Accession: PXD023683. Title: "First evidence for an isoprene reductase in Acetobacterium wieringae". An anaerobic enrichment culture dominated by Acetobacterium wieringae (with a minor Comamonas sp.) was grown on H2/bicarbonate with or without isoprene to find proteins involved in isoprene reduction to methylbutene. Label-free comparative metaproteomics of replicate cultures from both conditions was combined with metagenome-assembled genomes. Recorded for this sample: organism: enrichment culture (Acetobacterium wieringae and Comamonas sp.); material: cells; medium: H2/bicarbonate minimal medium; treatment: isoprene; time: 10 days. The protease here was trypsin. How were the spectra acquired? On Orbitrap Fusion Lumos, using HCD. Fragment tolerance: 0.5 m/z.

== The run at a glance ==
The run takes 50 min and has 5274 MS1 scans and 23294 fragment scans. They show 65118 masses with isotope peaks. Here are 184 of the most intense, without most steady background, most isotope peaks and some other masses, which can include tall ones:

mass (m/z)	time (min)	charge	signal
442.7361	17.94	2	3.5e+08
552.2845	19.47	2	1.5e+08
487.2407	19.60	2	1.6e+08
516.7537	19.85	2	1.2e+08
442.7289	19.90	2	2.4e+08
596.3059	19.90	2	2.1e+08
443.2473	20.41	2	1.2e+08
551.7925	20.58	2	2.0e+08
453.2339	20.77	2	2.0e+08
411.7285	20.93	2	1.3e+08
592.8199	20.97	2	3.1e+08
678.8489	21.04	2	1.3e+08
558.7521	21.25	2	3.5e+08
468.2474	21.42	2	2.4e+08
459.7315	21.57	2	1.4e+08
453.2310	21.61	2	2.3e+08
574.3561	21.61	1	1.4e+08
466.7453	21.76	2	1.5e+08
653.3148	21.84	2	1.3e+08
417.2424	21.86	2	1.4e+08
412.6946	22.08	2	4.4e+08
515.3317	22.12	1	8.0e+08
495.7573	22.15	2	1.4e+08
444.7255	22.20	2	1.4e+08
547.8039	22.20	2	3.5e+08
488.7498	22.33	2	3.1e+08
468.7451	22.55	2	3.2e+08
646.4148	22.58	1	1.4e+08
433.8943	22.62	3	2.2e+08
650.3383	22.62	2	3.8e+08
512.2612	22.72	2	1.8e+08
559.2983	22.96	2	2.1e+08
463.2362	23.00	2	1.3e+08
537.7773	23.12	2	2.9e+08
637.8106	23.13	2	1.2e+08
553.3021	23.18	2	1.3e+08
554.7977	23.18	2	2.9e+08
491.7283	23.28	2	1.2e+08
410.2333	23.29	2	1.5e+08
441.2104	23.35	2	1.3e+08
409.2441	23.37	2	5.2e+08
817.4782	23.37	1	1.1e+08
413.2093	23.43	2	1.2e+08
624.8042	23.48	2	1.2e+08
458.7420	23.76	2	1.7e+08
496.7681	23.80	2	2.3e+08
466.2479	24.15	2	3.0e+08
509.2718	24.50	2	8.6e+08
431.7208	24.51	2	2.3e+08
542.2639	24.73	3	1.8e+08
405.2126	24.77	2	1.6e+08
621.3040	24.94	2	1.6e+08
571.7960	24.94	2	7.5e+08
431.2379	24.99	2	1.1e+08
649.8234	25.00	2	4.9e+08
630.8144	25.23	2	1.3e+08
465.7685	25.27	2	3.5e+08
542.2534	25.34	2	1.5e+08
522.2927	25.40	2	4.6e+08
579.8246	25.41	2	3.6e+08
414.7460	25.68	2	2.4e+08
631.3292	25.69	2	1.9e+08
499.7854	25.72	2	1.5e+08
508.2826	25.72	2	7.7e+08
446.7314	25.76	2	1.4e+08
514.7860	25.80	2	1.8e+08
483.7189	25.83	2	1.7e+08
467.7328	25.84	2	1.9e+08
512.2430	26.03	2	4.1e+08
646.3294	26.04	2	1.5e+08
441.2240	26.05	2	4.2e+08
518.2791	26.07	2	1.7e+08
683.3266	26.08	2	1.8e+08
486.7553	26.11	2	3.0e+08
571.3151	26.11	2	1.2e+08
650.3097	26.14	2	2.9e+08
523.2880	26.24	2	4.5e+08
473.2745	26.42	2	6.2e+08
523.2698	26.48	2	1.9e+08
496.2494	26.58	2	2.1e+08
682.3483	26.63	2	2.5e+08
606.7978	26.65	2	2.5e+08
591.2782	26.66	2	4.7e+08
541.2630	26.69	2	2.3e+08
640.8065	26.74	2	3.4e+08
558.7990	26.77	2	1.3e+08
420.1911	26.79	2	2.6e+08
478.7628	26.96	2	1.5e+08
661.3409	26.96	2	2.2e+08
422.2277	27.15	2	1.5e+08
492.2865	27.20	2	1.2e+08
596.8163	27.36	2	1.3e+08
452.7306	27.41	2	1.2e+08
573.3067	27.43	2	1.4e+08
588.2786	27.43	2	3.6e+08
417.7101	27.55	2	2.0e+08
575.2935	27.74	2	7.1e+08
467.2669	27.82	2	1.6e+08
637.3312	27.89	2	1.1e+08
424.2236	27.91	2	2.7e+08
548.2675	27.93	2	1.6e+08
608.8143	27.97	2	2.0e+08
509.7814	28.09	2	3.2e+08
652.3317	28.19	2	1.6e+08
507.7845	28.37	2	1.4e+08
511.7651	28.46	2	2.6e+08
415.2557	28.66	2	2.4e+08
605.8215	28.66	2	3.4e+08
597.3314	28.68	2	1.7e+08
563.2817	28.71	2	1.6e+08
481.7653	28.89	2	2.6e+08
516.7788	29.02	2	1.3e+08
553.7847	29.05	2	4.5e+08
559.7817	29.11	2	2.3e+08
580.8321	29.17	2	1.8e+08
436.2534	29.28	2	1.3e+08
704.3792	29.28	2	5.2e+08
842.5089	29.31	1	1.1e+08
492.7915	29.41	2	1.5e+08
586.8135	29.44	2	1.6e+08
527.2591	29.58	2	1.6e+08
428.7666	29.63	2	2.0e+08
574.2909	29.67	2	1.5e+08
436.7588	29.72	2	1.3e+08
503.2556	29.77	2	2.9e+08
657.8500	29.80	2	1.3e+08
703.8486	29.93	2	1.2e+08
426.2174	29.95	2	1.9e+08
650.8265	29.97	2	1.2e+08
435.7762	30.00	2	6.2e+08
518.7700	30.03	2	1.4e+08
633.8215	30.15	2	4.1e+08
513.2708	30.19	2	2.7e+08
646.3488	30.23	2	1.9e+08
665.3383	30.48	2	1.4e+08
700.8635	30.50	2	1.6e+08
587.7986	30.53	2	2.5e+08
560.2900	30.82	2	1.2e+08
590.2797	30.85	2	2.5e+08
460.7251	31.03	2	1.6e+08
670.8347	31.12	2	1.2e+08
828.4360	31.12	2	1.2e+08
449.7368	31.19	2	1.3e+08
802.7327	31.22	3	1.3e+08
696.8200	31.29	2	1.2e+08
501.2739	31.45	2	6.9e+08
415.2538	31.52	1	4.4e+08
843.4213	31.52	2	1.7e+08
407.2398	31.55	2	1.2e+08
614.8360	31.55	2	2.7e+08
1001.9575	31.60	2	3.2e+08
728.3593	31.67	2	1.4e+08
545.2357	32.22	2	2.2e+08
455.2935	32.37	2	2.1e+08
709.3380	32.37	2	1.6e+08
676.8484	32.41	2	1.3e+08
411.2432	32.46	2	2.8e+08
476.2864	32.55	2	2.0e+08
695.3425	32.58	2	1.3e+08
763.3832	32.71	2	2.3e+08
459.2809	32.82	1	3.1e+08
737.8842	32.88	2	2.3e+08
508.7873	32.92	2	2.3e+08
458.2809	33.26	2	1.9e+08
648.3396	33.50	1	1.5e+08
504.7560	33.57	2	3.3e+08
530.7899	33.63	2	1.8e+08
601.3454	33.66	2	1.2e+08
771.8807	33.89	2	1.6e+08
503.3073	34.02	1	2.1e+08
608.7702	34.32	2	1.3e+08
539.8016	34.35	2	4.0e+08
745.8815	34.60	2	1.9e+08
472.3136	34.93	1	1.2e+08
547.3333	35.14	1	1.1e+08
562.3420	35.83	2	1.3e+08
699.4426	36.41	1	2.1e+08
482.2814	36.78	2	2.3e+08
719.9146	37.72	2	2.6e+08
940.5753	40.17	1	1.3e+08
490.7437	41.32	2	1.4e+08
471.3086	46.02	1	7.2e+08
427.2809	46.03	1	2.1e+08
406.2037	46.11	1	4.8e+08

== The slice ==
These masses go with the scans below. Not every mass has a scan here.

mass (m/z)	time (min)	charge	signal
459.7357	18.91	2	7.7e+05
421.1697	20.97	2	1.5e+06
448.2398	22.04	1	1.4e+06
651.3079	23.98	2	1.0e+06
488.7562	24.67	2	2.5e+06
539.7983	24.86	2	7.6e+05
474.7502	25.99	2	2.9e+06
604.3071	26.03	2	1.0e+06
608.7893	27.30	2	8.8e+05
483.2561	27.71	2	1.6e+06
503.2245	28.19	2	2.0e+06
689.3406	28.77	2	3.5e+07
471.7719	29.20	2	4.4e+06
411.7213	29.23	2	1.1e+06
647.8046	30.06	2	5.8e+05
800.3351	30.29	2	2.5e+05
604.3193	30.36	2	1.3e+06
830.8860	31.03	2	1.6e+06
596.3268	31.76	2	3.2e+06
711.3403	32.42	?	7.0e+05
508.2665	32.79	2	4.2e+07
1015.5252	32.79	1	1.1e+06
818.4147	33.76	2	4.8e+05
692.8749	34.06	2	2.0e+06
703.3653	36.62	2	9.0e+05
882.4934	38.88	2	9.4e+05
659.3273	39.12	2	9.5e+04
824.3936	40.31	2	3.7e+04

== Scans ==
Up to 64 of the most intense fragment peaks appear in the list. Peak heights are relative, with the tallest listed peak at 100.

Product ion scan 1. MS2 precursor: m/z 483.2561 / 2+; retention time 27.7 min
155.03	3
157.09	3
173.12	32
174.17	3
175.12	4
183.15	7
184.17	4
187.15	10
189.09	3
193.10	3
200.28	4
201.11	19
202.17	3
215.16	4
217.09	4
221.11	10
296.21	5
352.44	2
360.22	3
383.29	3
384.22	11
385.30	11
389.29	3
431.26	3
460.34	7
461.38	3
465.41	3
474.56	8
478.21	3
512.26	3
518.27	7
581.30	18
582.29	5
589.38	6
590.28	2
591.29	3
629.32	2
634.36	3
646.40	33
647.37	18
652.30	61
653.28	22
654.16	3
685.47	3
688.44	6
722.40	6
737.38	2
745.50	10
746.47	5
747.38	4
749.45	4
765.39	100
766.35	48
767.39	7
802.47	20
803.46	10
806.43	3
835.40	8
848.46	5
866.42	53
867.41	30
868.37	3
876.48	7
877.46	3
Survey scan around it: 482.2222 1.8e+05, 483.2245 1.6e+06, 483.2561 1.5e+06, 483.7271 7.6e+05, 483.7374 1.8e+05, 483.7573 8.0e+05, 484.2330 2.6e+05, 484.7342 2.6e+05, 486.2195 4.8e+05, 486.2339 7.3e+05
Explained peaks: y1 175.12, y3 389.29, y4 460.34, y5 589.38, y6 646.40, y7 745.50, y8 802.47, b2 221.11, y6-NH3 629.32, a2 193.10, prec-H2O++ 474.56, y4 isotope 461.38, y5 isotope 590.28, y6 isotope 647.37, y7 isotope 746.47, y8 isotope 803.46
Matches:
- YGVGEATIR	90%

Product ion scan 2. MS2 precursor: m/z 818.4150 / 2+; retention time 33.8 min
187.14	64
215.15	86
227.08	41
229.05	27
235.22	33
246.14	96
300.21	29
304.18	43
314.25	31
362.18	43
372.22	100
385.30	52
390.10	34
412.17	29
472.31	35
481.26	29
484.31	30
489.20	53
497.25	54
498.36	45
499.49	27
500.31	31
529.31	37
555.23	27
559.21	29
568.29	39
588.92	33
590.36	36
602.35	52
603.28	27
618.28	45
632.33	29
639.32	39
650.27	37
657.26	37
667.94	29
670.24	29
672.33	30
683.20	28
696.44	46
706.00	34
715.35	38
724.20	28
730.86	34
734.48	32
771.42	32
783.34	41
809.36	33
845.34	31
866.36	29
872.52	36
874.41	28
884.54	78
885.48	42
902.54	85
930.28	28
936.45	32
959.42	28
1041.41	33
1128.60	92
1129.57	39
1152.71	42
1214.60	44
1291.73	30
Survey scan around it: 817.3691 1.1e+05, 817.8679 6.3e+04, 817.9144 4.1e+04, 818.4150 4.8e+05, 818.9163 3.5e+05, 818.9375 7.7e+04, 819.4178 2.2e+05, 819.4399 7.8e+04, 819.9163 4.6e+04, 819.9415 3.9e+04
Explained peaks: y2 246.14, y6 734.48, b2 215.15, b3 314.25, b4 385.30, b5 472.31, b6 529.31, b7 657.26, b10 902.54, b12 1128.60, b13 1291.73, b8-H2O 696.44, a2 187.14, a10 874.41, prec-H2O++ 809.36, b12 isotope 1129.57
Matches:
- TIVASGQGSTPEYVLN	99%

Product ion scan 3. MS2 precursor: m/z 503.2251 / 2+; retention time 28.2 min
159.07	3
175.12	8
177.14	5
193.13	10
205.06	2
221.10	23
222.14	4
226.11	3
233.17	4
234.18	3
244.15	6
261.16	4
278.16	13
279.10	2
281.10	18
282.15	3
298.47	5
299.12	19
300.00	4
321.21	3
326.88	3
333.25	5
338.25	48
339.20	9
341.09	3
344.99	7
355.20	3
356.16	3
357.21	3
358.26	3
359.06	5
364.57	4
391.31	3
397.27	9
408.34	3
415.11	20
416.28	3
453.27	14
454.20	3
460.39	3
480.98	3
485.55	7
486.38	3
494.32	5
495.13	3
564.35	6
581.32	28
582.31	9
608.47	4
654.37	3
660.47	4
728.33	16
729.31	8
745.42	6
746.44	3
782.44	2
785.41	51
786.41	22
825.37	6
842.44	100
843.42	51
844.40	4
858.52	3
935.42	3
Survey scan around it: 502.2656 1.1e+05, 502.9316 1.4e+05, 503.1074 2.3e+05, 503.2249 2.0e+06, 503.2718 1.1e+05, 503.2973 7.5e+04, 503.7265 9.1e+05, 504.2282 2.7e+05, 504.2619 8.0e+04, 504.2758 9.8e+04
Explained peaks: y1 175.12, y2 338.25, y3 453.27, y4 581.32, y5 728.33, y6 785.41, y7 842.44, b2 221.10, b3 278.16, y2-NH3 321.21, y4-NH3 564.35, y7-NH3 825.37, a2 193.13, a4 397.27, y3 isotope 454.20, y4 isotope 582.31, y5 isotope 729.31, y6 isotope 786.41, y7 isotope 843.42
Matches:
- YGGFQDYR	99%

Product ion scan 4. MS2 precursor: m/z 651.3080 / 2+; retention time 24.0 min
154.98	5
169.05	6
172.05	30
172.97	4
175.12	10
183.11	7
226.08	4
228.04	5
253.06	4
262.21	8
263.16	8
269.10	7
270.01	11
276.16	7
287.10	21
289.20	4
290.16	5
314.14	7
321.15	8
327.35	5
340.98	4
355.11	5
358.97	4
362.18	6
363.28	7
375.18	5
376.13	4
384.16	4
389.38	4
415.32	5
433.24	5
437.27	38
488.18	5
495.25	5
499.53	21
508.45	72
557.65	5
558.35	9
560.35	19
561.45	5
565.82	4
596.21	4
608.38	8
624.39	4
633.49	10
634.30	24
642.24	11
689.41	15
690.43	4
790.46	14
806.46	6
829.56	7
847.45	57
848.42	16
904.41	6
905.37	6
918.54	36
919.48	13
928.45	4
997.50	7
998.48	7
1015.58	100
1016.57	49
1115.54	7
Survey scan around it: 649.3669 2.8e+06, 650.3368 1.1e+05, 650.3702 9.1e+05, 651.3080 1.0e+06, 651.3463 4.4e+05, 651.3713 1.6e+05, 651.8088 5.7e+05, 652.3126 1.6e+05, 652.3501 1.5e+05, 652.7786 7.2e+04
Explained peaks: y1 175.12, y3 375.18, y5 560.35, y6 689.41, y7 790.46, y8 847.45, y9 918.54, y10 1015.58, y10++ 508.45, y11++ 565.82, b2 172.05, b3 287.10, b4 384.16, y10-NH3 998.48, y10-H2O++ 499.53, b2-NH3 154.98, b3-H2O 269.10, b3-NH3 270.01, b5-H2O 437.27, b6-NH3 495.25, b7-NH3 596.21, prec-H2O++ 642.24, y5 isotope 561.45, y6 isotope 690.43, y8 isotope 848.42, y9 isotope 919.48, y10 isotope 1016.57
Matches:
- NGDPAGTEGQSLR	98%

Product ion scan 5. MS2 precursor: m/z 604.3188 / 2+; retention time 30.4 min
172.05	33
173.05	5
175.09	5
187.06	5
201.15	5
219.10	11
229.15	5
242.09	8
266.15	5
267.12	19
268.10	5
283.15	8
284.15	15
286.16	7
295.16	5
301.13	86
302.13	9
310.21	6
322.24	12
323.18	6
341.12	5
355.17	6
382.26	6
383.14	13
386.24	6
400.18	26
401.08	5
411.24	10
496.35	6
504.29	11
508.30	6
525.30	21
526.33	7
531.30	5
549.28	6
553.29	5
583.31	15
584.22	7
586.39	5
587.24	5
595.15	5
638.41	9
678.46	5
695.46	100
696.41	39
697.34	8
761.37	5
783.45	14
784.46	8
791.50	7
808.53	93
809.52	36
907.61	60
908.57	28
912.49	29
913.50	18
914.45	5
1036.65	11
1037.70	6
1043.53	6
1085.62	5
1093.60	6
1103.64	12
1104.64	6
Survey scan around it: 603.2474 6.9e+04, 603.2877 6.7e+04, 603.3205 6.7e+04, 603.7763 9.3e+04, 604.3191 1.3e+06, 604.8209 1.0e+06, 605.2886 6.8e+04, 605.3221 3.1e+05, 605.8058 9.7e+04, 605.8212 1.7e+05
Explained peaks: y2 310.21, y3 411.24, y4 525.30, y5 638.41, y6 695.46, y7 808.53, y8 907.61, y9 1036.65, y10 1093.60, b2 172.05, b3 301.13, b4 400.18, y4-NH3 508.30, y6-NH3 678.46, y7-NH3 791.50, b3-H2O 283.15, b3-NH3 284.15, b4-H2O 382.26, b4-NH3 383.14, b5-NH3 496.35, b6-NH3 553.29, b10-H2O 1043.53, b4 isotope 401.08, y4 isotope 526.33, y6 isotope 696.41, y7 isotope 809.52, y8 isotope 908.57, y9 isotope 1037.70
Matches:
- NGEVIGINTYK	99%

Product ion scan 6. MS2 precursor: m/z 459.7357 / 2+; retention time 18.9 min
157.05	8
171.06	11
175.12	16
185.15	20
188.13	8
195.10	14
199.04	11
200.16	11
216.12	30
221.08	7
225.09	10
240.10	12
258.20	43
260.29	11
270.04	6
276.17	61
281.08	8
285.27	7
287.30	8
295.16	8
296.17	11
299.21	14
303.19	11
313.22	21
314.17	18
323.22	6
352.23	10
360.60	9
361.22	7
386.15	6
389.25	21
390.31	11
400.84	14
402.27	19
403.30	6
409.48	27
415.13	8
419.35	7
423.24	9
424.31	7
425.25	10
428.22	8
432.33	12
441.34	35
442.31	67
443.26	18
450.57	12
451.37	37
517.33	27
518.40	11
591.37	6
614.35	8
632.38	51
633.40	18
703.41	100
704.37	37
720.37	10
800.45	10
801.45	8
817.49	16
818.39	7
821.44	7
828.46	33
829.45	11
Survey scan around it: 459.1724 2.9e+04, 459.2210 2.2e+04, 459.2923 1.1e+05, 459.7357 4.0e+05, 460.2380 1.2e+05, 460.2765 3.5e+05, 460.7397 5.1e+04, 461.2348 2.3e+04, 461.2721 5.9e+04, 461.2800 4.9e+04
Explained peaks: y1 175.12, y2 303.19, y4 517.33, y5 632.38, y6 703.41, y6++ 352.23, y7 817.49, y7++ 409.48, b2 216.12, b3 287.30, y1-H2O 157.05, y2-H2O 285.27, y5-H2O 614.35, y7-NH3 800.45, b2-NH3 199.04, b3-NH3 270.04, a2 188.13, y3 or b4 402.27, y4 isotope 518.40, y5 isotope 633.40, y6 isotope 704.37, y7 isotope 818.39
Matches:
- TNADDVKR	99%

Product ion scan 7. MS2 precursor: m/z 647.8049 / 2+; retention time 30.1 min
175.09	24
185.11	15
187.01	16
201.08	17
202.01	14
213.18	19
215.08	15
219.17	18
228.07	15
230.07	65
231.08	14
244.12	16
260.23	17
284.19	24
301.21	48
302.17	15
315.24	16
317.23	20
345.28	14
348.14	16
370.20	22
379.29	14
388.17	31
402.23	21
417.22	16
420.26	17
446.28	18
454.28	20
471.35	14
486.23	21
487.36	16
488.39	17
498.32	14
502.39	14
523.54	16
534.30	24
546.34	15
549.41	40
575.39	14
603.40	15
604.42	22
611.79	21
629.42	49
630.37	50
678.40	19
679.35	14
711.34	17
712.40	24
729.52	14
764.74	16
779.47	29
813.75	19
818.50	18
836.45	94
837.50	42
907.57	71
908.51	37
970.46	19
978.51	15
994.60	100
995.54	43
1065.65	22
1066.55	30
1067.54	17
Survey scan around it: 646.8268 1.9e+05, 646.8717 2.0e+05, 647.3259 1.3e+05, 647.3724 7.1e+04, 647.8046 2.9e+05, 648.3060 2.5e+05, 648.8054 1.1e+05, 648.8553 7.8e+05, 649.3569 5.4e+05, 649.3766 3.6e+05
Explained peaks: y1 175.09, y3 345.28, y5 549.41, y6 678.40, y7 779.47, y8 836.45, y9 907.57, y9++ 454.28, y10 994.60, y11 1065.65, b2 230.07, b3 301.21, b4 388.17, y8-H2O 818.50, b2-NH3 213.18, b3-NH3 284.19, b4-H2O 370.20, b6-H2O 498.32, y8 isotope 837.50, y9 isotope 908.51, y10 isotope 995.54
Matches:
- NDASAGTEGFGLR	99%

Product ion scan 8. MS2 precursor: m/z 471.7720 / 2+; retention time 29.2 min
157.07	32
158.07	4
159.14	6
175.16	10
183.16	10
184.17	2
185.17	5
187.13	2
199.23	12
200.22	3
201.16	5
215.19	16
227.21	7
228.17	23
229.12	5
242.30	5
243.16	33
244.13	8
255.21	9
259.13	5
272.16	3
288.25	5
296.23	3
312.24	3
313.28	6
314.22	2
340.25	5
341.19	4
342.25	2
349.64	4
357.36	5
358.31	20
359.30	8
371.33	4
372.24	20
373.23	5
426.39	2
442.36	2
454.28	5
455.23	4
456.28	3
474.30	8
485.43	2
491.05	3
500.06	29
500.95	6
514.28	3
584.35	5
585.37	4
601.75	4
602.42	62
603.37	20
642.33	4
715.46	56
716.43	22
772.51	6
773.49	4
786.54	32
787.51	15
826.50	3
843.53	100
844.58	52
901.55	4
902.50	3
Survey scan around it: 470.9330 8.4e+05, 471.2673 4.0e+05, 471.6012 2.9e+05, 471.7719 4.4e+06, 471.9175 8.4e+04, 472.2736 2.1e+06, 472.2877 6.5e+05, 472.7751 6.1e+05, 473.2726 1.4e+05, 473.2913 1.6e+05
Explained peaks: y1 175.16, y2 288.25, y3 359.30, y5 602.42, y6 715.46, y6++ 358.31, y7 786.54, y8 843.53, b2 157.07, b3 228.17, y8-NH3 826.50, a4 313.28, a5 442.36, y5 isotope 603.37, y6 isotope 716.43, y7 isotope 787.51, y8 isotope 844.58
Matches:
- VGALENAIR	99%

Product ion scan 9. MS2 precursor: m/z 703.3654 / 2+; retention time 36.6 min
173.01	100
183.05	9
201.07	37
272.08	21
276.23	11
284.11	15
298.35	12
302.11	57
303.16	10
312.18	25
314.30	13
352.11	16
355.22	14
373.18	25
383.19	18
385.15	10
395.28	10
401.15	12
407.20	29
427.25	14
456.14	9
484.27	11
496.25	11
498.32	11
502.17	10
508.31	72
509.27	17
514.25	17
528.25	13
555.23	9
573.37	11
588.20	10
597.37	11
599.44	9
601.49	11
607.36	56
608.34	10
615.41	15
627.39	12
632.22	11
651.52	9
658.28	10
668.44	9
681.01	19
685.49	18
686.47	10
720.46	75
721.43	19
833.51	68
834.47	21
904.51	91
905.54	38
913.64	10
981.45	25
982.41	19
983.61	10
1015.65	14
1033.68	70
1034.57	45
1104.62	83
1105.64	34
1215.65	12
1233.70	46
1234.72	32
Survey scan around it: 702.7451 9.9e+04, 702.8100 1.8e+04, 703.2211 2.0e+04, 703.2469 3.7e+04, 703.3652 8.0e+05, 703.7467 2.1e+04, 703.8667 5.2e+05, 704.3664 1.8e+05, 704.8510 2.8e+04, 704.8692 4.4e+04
Explained peaks: y2 276.23, y3 407.20, y4 508.31, y5 607.36, y6 720.46, y7 833.51, y8 904.51, y9 1033.68, y10 1104.62, y11 1233.70, b2 173.01, b3 302.11, b4 373.18, b5 502.17, b6 573.37, y11-H2O 1215.65, b3-H2O 284.11, b4-H2O 355.22, b5-H2O 484.27, b6-H2O 555.23, b7-H2O 668.44, y4 isotope 509.27, y5 isotope 608.34, y6 isotope 721.43, y7 isotope 834.47, y8 isotope 905.54, y9 isotope 1034.57, y10 isotope 1105.64, y11 isotope 1234.72
Matches:
- TAEAEALLVTMEK	99%

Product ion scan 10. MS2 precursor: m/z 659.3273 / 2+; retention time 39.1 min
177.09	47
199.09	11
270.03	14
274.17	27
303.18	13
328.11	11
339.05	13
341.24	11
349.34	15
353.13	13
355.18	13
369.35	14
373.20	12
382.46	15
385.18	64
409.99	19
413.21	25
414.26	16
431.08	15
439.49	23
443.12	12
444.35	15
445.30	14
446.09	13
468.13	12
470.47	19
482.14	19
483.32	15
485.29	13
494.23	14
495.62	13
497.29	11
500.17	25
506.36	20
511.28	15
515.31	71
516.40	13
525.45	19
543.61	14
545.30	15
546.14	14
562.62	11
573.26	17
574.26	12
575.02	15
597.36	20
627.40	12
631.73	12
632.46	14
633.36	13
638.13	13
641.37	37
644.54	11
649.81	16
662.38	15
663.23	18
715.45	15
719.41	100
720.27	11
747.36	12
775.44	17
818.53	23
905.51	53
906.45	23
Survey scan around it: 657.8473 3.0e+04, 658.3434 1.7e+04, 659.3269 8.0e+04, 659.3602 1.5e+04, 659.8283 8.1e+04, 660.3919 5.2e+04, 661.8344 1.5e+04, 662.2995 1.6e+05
Explained peaks: y3 303.18, y5 515.31, y6 662.38, y7 719.41, y8 818.53, y8++ 409.99, y9 905.51, b4 413.21, b5 500.17, y5-H2O 497.29, b5-H2O 482.14, a4 385.18, y5 isotope 516.40, y7 isotope 720.27, y9 isotope 906.45
Matches:
- (pyro)-QPGFSVGFPDGVK	90%

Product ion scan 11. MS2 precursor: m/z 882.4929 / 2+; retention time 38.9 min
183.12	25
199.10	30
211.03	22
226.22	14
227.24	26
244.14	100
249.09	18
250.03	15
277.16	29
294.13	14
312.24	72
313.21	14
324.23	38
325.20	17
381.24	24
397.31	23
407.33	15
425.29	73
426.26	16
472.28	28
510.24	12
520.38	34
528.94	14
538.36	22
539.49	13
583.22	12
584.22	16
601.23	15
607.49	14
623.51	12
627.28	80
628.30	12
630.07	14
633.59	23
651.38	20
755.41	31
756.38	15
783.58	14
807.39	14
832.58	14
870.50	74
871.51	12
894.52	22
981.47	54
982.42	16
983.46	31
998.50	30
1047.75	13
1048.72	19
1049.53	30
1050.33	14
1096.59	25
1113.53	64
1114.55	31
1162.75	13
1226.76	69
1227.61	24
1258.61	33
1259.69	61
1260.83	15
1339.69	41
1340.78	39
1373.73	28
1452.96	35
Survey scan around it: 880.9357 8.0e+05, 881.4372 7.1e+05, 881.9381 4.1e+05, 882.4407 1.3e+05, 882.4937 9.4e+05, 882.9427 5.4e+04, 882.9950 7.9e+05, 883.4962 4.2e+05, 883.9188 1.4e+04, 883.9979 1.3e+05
Explained peaks: y2 244.14, y4 472.28, y5 601.23, y8 870.50, y9 998.50, y10 1113.53, y11 1226.76, y12 1339.69, y13 1452.96, y14++ 783.58, b2 199.10, b3 312.24, b4 425.29, b5 538.36, b6 651.38, b8 894.52, y2-H2O 226.22, y2-NH3 227.24, y5-H2O 583.22, y5-NH3 584.22, y7-H2O 755.41, y9-NH3 981.47, b3-H2O 294.13, b4-H2O 407.33, b5-H2O 520.38, a4 397.31, a6 623.51, b4 isotope 426.26, y8 isotope 871.51, y9-NH3 isotope 982.42, y10 isotope 1114.55, y11 isotope 1227.61, y12 isotope 1340.78
Matches:
- TPILLLDQPTAELDPK	99%

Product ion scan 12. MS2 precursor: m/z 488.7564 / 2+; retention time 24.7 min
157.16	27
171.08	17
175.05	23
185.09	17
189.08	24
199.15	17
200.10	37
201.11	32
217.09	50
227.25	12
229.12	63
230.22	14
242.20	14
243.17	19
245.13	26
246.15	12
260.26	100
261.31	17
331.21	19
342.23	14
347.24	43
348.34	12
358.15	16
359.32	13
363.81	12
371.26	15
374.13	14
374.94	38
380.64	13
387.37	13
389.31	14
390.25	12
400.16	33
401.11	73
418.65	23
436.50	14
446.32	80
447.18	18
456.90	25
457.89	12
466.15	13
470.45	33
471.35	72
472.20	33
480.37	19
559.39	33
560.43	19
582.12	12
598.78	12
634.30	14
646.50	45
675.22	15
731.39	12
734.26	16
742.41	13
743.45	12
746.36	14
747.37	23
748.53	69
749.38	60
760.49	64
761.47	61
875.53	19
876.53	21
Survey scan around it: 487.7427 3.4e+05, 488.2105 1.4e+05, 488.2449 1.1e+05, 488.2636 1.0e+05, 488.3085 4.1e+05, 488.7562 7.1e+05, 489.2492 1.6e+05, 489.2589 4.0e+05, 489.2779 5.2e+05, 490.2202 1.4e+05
Explained peaks: y1 175.05, y3 347.24, y4 446.32, y5 559.39, y6 646.50, y7 760.49, y8 875.53, b2 217.09, b3 331.21, y1-H2O 157.16, b2-H2O 199.15, b4-H2O 400.16, a2 189.08, y4 isotope 447.18
Matches:
- TDNSIVATR	95%

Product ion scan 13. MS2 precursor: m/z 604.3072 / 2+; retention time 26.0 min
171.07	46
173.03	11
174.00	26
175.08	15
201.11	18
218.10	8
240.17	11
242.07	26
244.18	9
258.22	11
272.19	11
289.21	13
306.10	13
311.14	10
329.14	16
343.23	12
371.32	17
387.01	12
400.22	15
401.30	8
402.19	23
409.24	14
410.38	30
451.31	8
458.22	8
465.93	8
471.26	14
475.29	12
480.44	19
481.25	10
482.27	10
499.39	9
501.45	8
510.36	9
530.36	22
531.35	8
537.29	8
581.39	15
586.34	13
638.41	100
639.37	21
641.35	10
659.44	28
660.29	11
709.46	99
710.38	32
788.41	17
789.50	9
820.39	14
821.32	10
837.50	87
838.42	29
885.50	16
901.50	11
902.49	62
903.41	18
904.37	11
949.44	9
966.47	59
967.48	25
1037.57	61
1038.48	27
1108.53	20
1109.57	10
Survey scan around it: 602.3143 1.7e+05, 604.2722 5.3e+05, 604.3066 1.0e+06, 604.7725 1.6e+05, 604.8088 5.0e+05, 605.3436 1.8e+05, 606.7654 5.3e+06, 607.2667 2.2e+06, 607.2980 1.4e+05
Explained peaks: y3 409.24, y4 480.44, y5 581.39, y6 638.41, y7 709.46, y8 837.50, y9 966.47, y10 1037.57, y11 1108.53, b2 171.07, b3 242.07, b4 371.32, b5 499.39, y8-H2O++ 410.38, a4 343.23, a5 471.26, y6 isotope 639.37, y7 isotope 710.38, y8 isotope 838.42, y9 isotope 967.48, y10 isotope 1038.48, y11 isotope 1109.57
Matches:
- VAAEQAGTASFR	99%

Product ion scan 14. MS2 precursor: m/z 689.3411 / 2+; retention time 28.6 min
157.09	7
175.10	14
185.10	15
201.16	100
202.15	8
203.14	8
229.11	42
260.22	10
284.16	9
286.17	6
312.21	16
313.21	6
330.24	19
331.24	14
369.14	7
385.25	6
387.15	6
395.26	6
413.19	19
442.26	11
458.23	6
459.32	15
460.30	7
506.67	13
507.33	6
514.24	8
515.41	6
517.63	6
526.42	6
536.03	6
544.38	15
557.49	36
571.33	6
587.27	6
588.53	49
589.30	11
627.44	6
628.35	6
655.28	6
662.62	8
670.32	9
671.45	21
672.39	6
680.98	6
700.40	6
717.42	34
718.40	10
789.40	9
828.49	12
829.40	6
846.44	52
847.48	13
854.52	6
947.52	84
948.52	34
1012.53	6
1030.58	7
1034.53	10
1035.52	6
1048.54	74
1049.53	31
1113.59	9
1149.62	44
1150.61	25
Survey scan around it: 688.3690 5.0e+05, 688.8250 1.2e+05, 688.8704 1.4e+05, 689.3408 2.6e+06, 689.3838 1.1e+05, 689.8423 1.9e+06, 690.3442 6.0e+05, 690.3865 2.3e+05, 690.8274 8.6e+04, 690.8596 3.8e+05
Explained peaks: y2 260.22, y3 331.24, y4 459.32, y5 588.53, y6 717.42, y7 846.44, y8 947.52, y9 1048.54, y10 1149.62, b2 229.11, b3 330.24, y4-NH3 442.26, y5-NH3 571.33, y6-NH3 700.40, y7-H2O 828.49, b3-H2O 312.21, b4-H2O 413.19, b5-H2O 514.24, a2 201.16, y6 isotope 718.40, y7 isotope 847.48, y8 isotope 948.52, y9 isotope 1049.53, y10 isotope 1150.61
Matches:
- DLTTTEEEQAIK	99%

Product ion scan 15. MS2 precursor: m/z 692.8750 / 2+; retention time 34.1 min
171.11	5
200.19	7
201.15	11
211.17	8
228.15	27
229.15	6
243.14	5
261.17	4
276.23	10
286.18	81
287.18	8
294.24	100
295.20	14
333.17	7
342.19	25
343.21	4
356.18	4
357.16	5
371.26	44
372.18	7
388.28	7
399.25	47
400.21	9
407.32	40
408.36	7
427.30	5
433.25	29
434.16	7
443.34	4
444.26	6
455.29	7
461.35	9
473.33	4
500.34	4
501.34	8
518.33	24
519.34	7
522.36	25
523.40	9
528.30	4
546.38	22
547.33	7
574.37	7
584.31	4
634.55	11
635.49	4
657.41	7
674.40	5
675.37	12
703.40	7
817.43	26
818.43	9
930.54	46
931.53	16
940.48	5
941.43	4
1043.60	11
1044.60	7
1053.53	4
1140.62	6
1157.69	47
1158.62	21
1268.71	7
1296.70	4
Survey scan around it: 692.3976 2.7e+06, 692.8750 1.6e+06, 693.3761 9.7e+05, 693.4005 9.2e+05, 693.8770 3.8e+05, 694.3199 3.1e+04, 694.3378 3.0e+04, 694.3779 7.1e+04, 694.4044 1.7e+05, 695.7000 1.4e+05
Explained peaks: y2 276.23, y3 333.17, y4 461.35, y5 574.37, y6 703.40, y7 817.43, y8 930.54, y9 1043.60, y9++ 522.36, y10 1157.69, b2 228.15, b3 342.19, b4 455.29, y4-H2O 443.34, y4-NH3 444.26, y10-NH3 1140.62, y11-NH3 1268.71, y11-H2O++ 634.55, b2-NH3 211.17, a2 200.19, a4 427.30, y7 isotope 818.43, y8 isotope 931.53, y9 isotope 1044.60, y10 isotope 1158.62
Matches:
- VQNIINELQGEK	99%

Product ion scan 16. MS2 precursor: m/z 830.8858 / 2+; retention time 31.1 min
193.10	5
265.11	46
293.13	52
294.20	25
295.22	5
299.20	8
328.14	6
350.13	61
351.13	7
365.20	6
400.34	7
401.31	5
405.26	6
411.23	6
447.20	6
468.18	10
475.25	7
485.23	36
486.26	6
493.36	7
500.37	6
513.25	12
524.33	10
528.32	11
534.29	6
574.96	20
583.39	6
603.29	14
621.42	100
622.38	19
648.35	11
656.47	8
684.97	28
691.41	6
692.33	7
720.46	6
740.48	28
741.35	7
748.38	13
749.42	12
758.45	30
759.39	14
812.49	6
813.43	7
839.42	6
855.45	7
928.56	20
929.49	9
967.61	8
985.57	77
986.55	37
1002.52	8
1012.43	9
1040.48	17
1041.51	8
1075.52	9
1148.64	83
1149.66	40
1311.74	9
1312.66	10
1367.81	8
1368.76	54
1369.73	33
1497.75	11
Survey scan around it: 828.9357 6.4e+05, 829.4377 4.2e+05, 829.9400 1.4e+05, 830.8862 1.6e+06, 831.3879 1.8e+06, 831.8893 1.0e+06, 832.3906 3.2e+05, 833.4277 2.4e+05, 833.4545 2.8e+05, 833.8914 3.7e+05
Explained peaks: y2 294.20, y4 524.33, y5 621.42, y6 758.45, y8 928.56, y9 985.57, y9++ 493.36, y10 1148.64, y10++ 574.96, y11 1311.74, y11++ 656.47, y12 1368.76, y12++ 684.97, y13 1497.75, b2 293.13, b3 350.13, b4 513.25, b9 1040.48, y3-H2O 405.26, y5-H2O 603.29, y9-H2O 967.61, a2 265.11, a4 485.23, a5 648.35, y6-H2O or y13-H2O++ 740.48, b3 isotope 351.13, y5 isotope 622.38, y6 isotope 759.39, y8 isotope 929.49, y9 isotope 986.55, b9 isotope 1041.51, y10 isotope 1149.66, y11 isotope 1312.66, y12 isotope 1369.73
Matches:
- YEGYYGGIHPTEFK	99%

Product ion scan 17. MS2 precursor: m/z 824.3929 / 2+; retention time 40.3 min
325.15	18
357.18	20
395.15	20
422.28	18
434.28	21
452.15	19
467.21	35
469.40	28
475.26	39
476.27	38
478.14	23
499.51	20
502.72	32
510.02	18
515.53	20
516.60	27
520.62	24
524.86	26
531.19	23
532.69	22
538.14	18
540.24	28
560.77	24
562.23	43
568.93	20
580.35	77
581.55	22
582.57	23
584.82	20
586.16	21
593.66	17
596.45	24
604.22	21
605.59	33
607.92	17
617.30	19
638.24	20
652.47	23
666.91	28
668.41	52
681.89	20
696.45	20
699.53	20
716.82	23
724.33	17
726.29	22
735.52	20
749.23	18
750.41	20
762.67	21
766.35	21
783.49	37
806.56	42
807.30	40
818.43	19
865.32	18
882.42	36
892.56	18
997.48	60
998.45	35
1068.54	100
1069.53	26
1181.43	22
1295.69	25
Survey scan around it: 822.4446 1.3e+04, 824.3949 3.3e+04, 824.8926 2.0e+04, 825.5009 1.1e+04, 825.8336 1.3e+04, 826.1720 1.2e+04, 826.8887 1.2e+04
Explained peaks: y3 395.15, y6 668.41, y7 783.49, y8 882.42, y9 997.48, y9++ 499.51, y10 1068.54, y12 1295.69, b5 467.21, b6 580.35, a4 325.15, b8 or y7-NH3 766.35, y9 isotope 998.45, y10 isotope 1069.53
Matches:
- (pyro)-QAGLNLADVDMAAYGR	99%

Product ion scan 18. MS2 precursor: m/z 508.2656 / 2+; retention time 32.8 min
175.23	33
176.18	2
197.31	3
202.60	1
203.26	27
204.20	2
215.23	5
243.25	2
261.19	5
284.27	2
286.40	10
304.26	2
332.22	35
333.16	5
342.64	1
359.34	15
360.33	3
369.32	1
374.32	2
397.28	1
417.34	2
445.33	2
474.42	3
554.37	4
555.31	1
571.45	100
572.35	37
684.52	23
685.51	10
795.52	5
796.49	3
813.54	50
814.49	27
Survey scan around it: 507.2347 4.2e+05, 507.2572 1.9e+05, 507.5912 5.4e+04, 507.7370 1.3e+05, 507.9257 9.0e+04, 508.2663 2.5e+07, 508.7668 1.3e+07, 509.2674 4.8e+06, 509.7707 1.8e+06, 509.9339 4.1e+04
Explained peaks: y3 359.34, y4 474.42, y5 571.45, y5++ 286.40, y6 684.52, y7 813.54, b2 203.26, b3 332.22, b4 445.33, y5-NH3 554.37, y7-H2O 795.52, a3 304.26, a4 417.34, y1 or a2 175.23, y3 isotope 360.33, y5-NH3 isotope 555.31, y5 isotope 572.35, y6 isotope 685.51, y7 isotope 814.49
Matches:
- AMEIPDAIR	99%

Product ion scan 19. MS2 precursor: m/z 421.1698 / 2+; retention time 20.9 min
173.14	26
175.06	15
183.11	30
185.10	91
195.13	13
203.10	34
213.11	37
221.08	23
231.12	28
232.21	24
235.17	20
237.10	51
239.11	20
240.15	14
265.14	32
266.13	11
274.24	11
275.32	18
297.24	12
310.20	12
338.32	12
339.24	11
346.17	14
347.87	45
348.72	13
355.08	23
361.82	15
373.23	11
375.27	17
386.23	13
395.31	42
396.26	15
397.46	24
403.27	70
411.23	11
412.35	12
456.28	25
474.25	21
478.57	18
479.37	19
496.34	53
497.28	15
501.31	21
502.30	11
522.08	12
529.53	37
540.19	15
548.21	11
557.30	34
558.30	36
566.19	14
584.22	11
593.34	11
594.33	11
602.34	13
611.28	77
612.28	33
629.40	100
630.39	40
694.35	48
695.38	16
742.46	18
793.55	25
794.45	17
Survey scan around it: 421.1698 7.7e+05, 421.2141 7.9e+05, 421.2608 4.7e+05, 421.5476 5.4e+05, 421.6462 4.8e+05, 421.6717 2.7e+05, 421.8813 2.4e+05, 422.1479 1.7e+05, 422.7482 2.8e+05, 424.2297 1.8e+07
Explained peaks: y1 175.06, y2 232.21, y3 395.31, y4 496.34, y5 611.28, b2 231.12, b3 346.17, y5-H2O 593.34, b2-H2O 213.11, a2 203.10, prec-H2O++ 412.35, y3 isotope 396.26, y4 isotope 497.28, y5 isotope 612.28
Matches:
- DDDTYGR	95%

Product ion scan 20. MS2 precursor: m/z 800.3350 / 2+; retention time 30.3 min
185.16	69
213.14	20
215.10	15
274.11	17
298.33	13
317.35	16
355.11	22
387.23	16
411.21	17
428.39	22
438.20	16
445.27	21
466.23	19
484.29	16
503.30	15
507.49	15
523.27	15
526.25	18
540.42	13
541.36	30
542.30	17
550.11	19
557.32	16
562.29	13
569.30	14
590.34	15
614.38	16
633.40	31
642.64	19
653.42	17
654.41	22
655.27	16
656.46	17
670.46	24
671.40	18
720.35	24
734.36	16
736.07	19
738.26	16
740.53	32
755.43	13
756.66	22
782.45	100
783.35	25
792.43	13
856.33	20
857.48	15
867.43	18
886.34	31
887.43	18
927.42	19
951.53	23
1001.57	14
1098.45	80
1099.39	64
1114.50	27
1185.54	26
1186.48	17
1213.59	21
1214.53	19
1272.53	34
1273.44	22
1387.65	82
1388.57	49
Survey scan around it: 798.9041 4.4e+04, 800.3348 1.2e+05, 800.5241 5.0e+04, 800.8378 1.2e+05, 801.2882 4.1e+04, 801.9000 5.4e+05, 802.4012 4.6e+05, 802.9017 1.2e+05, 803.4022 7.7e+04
Explained peaks: nothing assigned
Matches: no reliable match

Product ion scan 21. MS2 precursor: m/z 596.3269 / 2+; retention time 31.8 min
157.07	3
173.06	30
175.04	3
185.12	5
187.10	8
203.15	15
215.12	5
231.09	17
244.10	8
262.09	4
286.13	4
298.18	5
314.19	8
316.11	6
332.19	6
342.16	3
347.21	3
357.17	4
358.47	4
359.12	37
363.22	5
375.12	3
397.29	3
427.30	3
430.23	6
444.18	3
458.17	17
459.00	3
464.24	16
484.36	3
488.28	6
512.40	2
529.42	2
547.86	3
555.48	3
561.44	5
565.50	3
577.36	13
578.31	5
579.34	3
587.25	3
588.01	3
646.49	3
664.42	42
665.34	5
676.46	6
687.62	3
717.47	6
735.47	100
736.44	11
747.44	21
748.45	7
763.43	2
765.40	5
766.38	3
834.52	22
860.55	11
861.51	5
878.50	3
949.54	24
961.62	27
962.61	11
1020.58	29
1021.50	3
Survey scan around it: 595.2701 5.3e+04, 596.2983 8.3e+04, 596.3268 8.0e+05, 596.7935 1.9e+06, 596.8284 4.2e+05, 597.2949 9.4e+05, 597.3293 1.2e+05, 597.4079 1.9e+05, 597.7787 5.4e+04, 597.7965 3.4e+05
Explained peaks: y3 347.21, y5 561.44, y6 676.46, y7 747.44, y8 860.55, y9 961.62, b2 231.09, b3 332.19, b3-H2O 314.19, b4-H2O 427.30, a2 203.15, a5 488.28, y7 isotope 748.45, y8 isotope 861.51, y9 isotope 962.61
Matches:
- TETLADTITVK	90%

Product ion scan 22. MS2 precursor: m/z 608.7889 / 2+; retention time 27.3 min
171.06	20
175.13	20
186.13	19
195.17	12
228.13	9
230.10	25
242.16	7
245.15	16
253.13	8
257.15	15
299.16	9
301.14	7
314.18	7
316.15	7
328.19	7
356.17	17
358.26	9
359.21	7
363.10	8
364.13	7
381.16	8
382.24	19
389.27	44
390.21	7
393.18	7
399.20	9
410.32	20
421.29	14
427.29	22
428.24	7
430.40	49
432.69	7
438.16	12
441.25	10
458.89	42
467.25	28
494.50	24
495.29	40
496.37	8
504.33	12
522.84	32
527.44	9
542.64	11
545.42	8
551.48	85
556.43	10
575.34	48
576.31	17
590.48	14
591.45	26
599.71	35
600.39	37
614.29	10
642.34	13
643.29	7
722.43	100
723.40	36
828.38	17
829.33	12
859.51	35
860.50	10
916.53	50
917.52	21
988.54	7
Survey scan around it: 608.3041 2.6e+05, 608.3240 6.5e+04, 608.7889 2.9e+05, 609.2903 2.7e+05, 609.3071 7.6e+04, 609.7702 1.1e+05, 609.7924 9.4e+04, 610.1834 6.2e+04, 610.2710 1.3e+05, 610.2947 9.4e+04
Explained peaks: y1 175.13, y3 389.27, y4 504.33, y5 575.34, y6 722.43, y7 859.51, y7++ 430.40, y8 916.53, y8++ 458.89, y9++ 494.50, y10++ 522.84, y11++ 551.48, b3 230.10, b4 301.14, b5 358.26, b6 495.29, b7 642.34, b9 828.38, a6 467.25, a7 614.29, prec-H2O++ 599.71, y3 isotope 390.21, b6 isotope 496.37, y5 isotope 576.31, b7 isotope 643.29, y6 isotope 723.40, y7 isotope 860.50, y8 isotope 917.52
Matches:
- DGGAGHFADTIR	99%

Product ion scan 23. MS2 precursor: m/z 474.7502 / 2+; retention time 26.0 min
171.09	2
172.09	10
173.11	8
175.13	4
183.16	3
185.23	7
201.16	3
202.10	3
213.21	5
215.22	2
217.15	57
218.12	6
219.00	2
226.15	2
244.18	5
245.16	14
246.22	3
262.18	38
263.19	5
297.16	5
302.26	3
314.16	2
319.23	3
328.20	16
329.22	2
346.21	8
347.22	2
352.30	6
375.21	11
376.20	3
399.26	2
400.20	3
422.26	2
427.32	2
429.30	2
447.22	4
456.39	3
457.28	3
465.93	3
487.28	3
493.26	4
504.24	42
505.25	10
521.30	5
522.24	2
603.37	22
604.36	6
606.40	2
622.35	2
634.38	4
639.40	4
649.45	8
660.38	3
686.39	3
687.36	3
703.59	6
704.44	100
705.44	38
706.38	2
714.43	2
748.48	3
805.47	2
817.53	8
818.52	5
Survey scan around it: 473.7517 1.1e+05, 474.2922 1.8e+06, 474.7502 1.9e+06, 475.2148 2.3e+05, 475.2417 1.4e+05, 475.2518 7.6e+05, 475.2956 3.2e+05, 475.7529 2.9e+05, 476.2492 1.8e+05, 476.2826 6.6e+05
Explained peaks: y1 175.13, y2 262.18, y3 319.23, y4 447.22, y5 504.24, y6 603.37, y7 704.44, y8 817.53, b2 245.16, b3 346.21, y4-H2O 429.30, y5-NH3 487.28, y7-H2O 686.39, b3-H2O 328.20, b4-H2O 427.32, a2 217.15, y5 isotope 505.25, y6 isotope 604.36, y7 isotope 705.44, y8 isotope 818.52
Matches:
- MITVGQGSR	99%

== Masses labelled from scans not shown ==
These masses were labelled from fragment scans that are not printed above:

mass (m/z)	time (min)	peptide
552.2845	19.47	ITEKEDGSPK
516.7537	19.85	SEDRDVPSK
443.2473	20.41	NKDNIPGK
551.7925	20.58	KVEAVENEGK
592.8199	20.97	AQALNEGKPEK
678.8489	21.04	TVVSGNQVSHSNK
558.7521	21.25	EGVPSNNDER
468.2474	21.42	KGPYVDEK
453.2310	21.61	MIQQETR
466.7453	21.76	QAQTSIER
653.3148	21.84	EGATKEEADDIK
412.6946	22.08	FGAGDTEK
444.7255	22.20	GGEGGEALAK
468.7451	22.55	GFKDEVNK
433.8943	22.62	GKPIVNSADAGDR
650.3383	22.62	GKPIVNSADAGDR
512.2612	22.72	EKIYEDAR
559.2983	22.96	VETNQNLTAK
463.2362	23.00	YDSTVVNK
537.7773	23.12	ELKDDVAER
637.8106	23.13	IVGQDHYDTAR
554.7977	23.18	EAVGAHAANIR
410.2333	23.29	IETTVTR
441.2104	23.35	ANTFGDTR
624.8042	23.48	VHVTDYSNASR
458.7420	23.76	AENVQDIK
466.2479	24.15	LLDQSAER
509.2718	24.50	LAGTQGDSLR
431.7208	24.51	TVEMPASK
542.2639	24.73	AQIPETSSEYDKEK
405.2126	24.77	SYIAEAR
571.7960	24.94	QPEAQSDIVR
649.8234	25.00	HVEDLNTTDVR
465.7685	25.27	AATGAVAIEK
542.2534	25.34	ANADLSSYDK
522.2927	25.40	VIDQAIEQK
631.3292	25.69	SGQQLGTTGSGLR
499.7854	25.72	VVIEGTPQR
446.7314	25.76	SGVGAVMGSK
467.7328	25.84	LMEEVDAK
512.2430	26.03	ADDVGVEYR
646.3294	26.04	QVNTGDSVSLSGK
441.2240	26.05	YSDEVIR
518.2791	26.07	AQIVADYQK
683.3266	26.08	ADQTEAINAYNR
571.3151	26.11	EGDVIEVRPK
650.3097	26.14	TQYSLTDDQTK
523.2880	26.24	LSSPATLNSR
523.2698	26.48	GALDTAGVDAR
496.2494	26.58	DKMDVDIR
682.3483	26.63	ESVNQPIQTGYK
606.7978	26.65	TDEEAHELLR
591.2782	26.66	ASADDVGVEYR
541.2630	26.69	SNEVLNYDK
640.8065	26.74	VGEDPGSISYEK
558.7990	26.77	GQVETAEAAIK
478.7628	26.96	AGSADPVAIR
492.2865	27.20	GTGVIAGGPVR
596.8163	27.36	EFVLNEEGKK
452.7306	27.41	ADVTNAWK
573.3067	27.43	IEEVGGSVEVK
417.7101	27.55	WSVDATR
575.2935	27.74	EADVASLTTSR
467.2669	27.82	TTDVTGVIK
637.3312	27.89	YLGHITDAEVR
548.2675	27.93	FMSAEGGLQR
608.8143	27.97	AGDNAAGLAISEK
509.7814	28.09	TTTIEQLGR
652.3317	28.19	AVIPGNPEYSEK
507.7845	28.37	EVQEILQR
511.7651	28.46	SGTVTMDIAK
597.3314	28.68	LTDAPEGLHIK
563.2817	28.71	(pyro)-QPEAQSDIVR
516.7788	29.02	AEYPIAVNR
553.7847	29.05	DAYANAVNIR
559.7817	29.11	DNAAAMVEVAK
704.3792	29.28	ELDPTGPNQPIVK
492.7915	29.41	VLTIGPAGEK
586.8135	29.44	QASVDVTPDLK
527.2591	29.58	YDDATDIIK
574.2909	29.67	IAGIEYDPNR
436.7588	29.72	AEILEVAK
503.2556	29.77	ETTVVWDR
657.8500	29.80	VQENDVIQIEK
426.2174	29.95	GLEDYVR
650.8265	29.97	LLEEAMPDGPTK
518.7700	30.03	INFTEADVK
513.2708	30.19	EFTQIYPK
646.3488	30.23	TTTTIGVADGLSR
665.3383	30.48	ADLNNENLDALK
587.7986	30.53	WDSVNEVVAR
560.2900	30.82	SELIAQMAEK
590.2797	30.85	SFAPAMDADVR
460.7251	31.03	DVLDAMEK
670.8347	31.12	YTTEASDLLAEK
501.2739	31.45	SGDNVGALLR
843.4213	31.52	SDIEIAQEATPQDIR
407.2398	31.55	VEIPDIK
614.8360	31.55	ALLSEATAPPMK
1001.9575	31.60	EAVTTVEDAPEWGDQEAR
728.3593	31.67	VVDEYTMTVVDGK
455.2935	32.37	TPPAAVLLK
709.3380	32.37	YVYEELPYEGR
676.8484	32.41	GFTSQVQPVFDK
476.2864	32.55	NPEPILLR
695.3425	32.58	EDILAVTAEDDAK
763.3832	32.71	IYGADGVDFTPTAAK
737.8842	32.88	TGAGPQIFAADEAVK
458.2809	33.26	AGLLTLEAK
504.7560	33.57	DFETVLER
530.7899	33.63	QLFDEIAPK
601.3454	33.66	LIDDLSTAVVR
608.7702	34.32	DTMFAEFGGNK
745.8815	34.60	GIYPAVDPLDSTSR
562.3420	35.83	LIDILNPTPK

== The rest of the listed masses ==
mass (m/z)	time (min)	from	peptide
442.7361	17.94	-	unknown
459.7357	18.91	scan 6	TNADDVKR
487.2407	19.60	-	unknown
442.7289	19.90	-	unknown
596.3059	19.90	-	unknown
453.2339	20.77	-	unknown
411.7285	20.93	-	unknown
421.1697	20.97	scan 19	DDDTYGR
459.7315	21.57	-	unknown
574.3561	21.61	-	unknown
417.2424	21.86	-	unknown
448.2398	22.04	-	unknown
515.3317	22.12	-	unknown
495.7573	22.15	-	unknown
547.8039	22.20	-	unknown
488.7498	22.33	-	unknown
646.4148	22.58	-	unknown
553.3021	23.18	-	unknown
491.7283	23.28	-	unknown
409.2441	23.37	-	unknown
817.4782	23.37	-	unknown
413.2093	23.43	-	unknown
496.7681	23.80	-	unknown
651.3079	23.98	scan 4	NGDPAGTEGQSLR
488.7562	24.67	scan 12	TDNSIVATR
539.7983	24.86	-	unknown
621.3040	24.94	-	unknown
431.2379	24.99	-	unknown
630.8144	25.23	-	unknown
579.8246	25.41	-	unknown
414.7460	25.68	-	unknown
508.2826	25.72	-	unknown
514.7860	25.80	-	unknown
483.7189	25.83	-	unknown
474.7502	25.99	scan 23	MITVGQGSR
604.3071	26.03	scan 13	VAAEQAGTASFR
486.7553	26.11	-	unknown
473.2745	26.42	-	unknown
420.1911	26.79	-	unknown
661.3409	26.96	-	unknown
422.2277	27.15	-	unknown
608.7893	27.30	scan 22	DGGAGHFADTIR
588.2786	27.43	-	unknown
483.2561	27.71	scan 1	YGVGEATIR
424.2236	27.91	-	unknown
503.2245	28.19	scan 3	YGGFQDYR
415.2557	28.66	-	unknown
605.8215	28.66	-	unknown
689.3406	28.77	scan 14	DLTTTEEEQAIK
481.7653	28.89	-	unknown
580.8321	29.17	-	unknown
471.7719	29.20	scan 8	VGALENAIR
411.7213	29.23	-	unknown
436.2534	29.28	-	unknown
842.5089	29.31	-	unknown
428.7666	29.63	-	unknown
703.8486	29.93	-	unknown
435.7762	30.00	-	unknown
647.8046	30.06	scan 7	NDASAGTEGFGLR
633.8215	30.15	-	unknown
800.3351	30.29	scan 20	unknown
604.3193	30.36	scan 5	NGEVIGINTYK
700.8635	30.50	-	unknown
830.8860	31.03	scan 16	YEGYYGGIHPTEFK
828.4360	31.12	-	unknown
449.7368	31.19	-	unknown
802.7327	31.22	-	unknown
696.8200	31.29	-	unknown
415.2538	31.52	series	likely a PEG-type polymer or detergent, one of a series with steps of C2H4O
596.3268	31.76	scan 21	TETLADTITVK
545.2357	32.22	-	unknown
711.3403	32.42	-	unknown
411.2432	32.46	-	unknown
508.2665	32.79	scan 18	AMEIPDAIR
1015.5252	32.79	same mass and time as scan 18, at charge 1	AMEIPDAIR
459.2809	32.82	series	likely a PEG-type polymer or detergent, one of a series with steps of C2H4O
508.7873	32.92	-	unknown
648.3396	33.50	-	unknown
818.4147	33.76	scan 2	TIVASGQGSTPEYVLN
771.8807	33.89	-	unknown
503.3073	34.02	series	likely a PEG-type polymer or detergent, one of a series with steps of C2H4O
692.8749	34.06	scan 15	VQNIINELQGEK
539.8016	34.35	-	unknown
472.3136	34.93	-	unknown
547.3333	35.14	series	likely a PEG-type polymer or detergent, one of a series with steps of C2H4O
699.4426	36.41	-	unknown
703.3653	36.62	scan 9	TAEAEALLVTMEK
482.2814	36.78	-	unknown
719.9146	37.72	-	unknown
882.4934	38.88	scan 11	TPILLLDQPTAELDPK
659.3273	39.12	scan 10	(pyro)-QPGFSVGFPDGVK
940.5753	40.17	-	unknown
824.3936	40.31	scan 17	(pyro)-QAGLNLADVDMAAYGR
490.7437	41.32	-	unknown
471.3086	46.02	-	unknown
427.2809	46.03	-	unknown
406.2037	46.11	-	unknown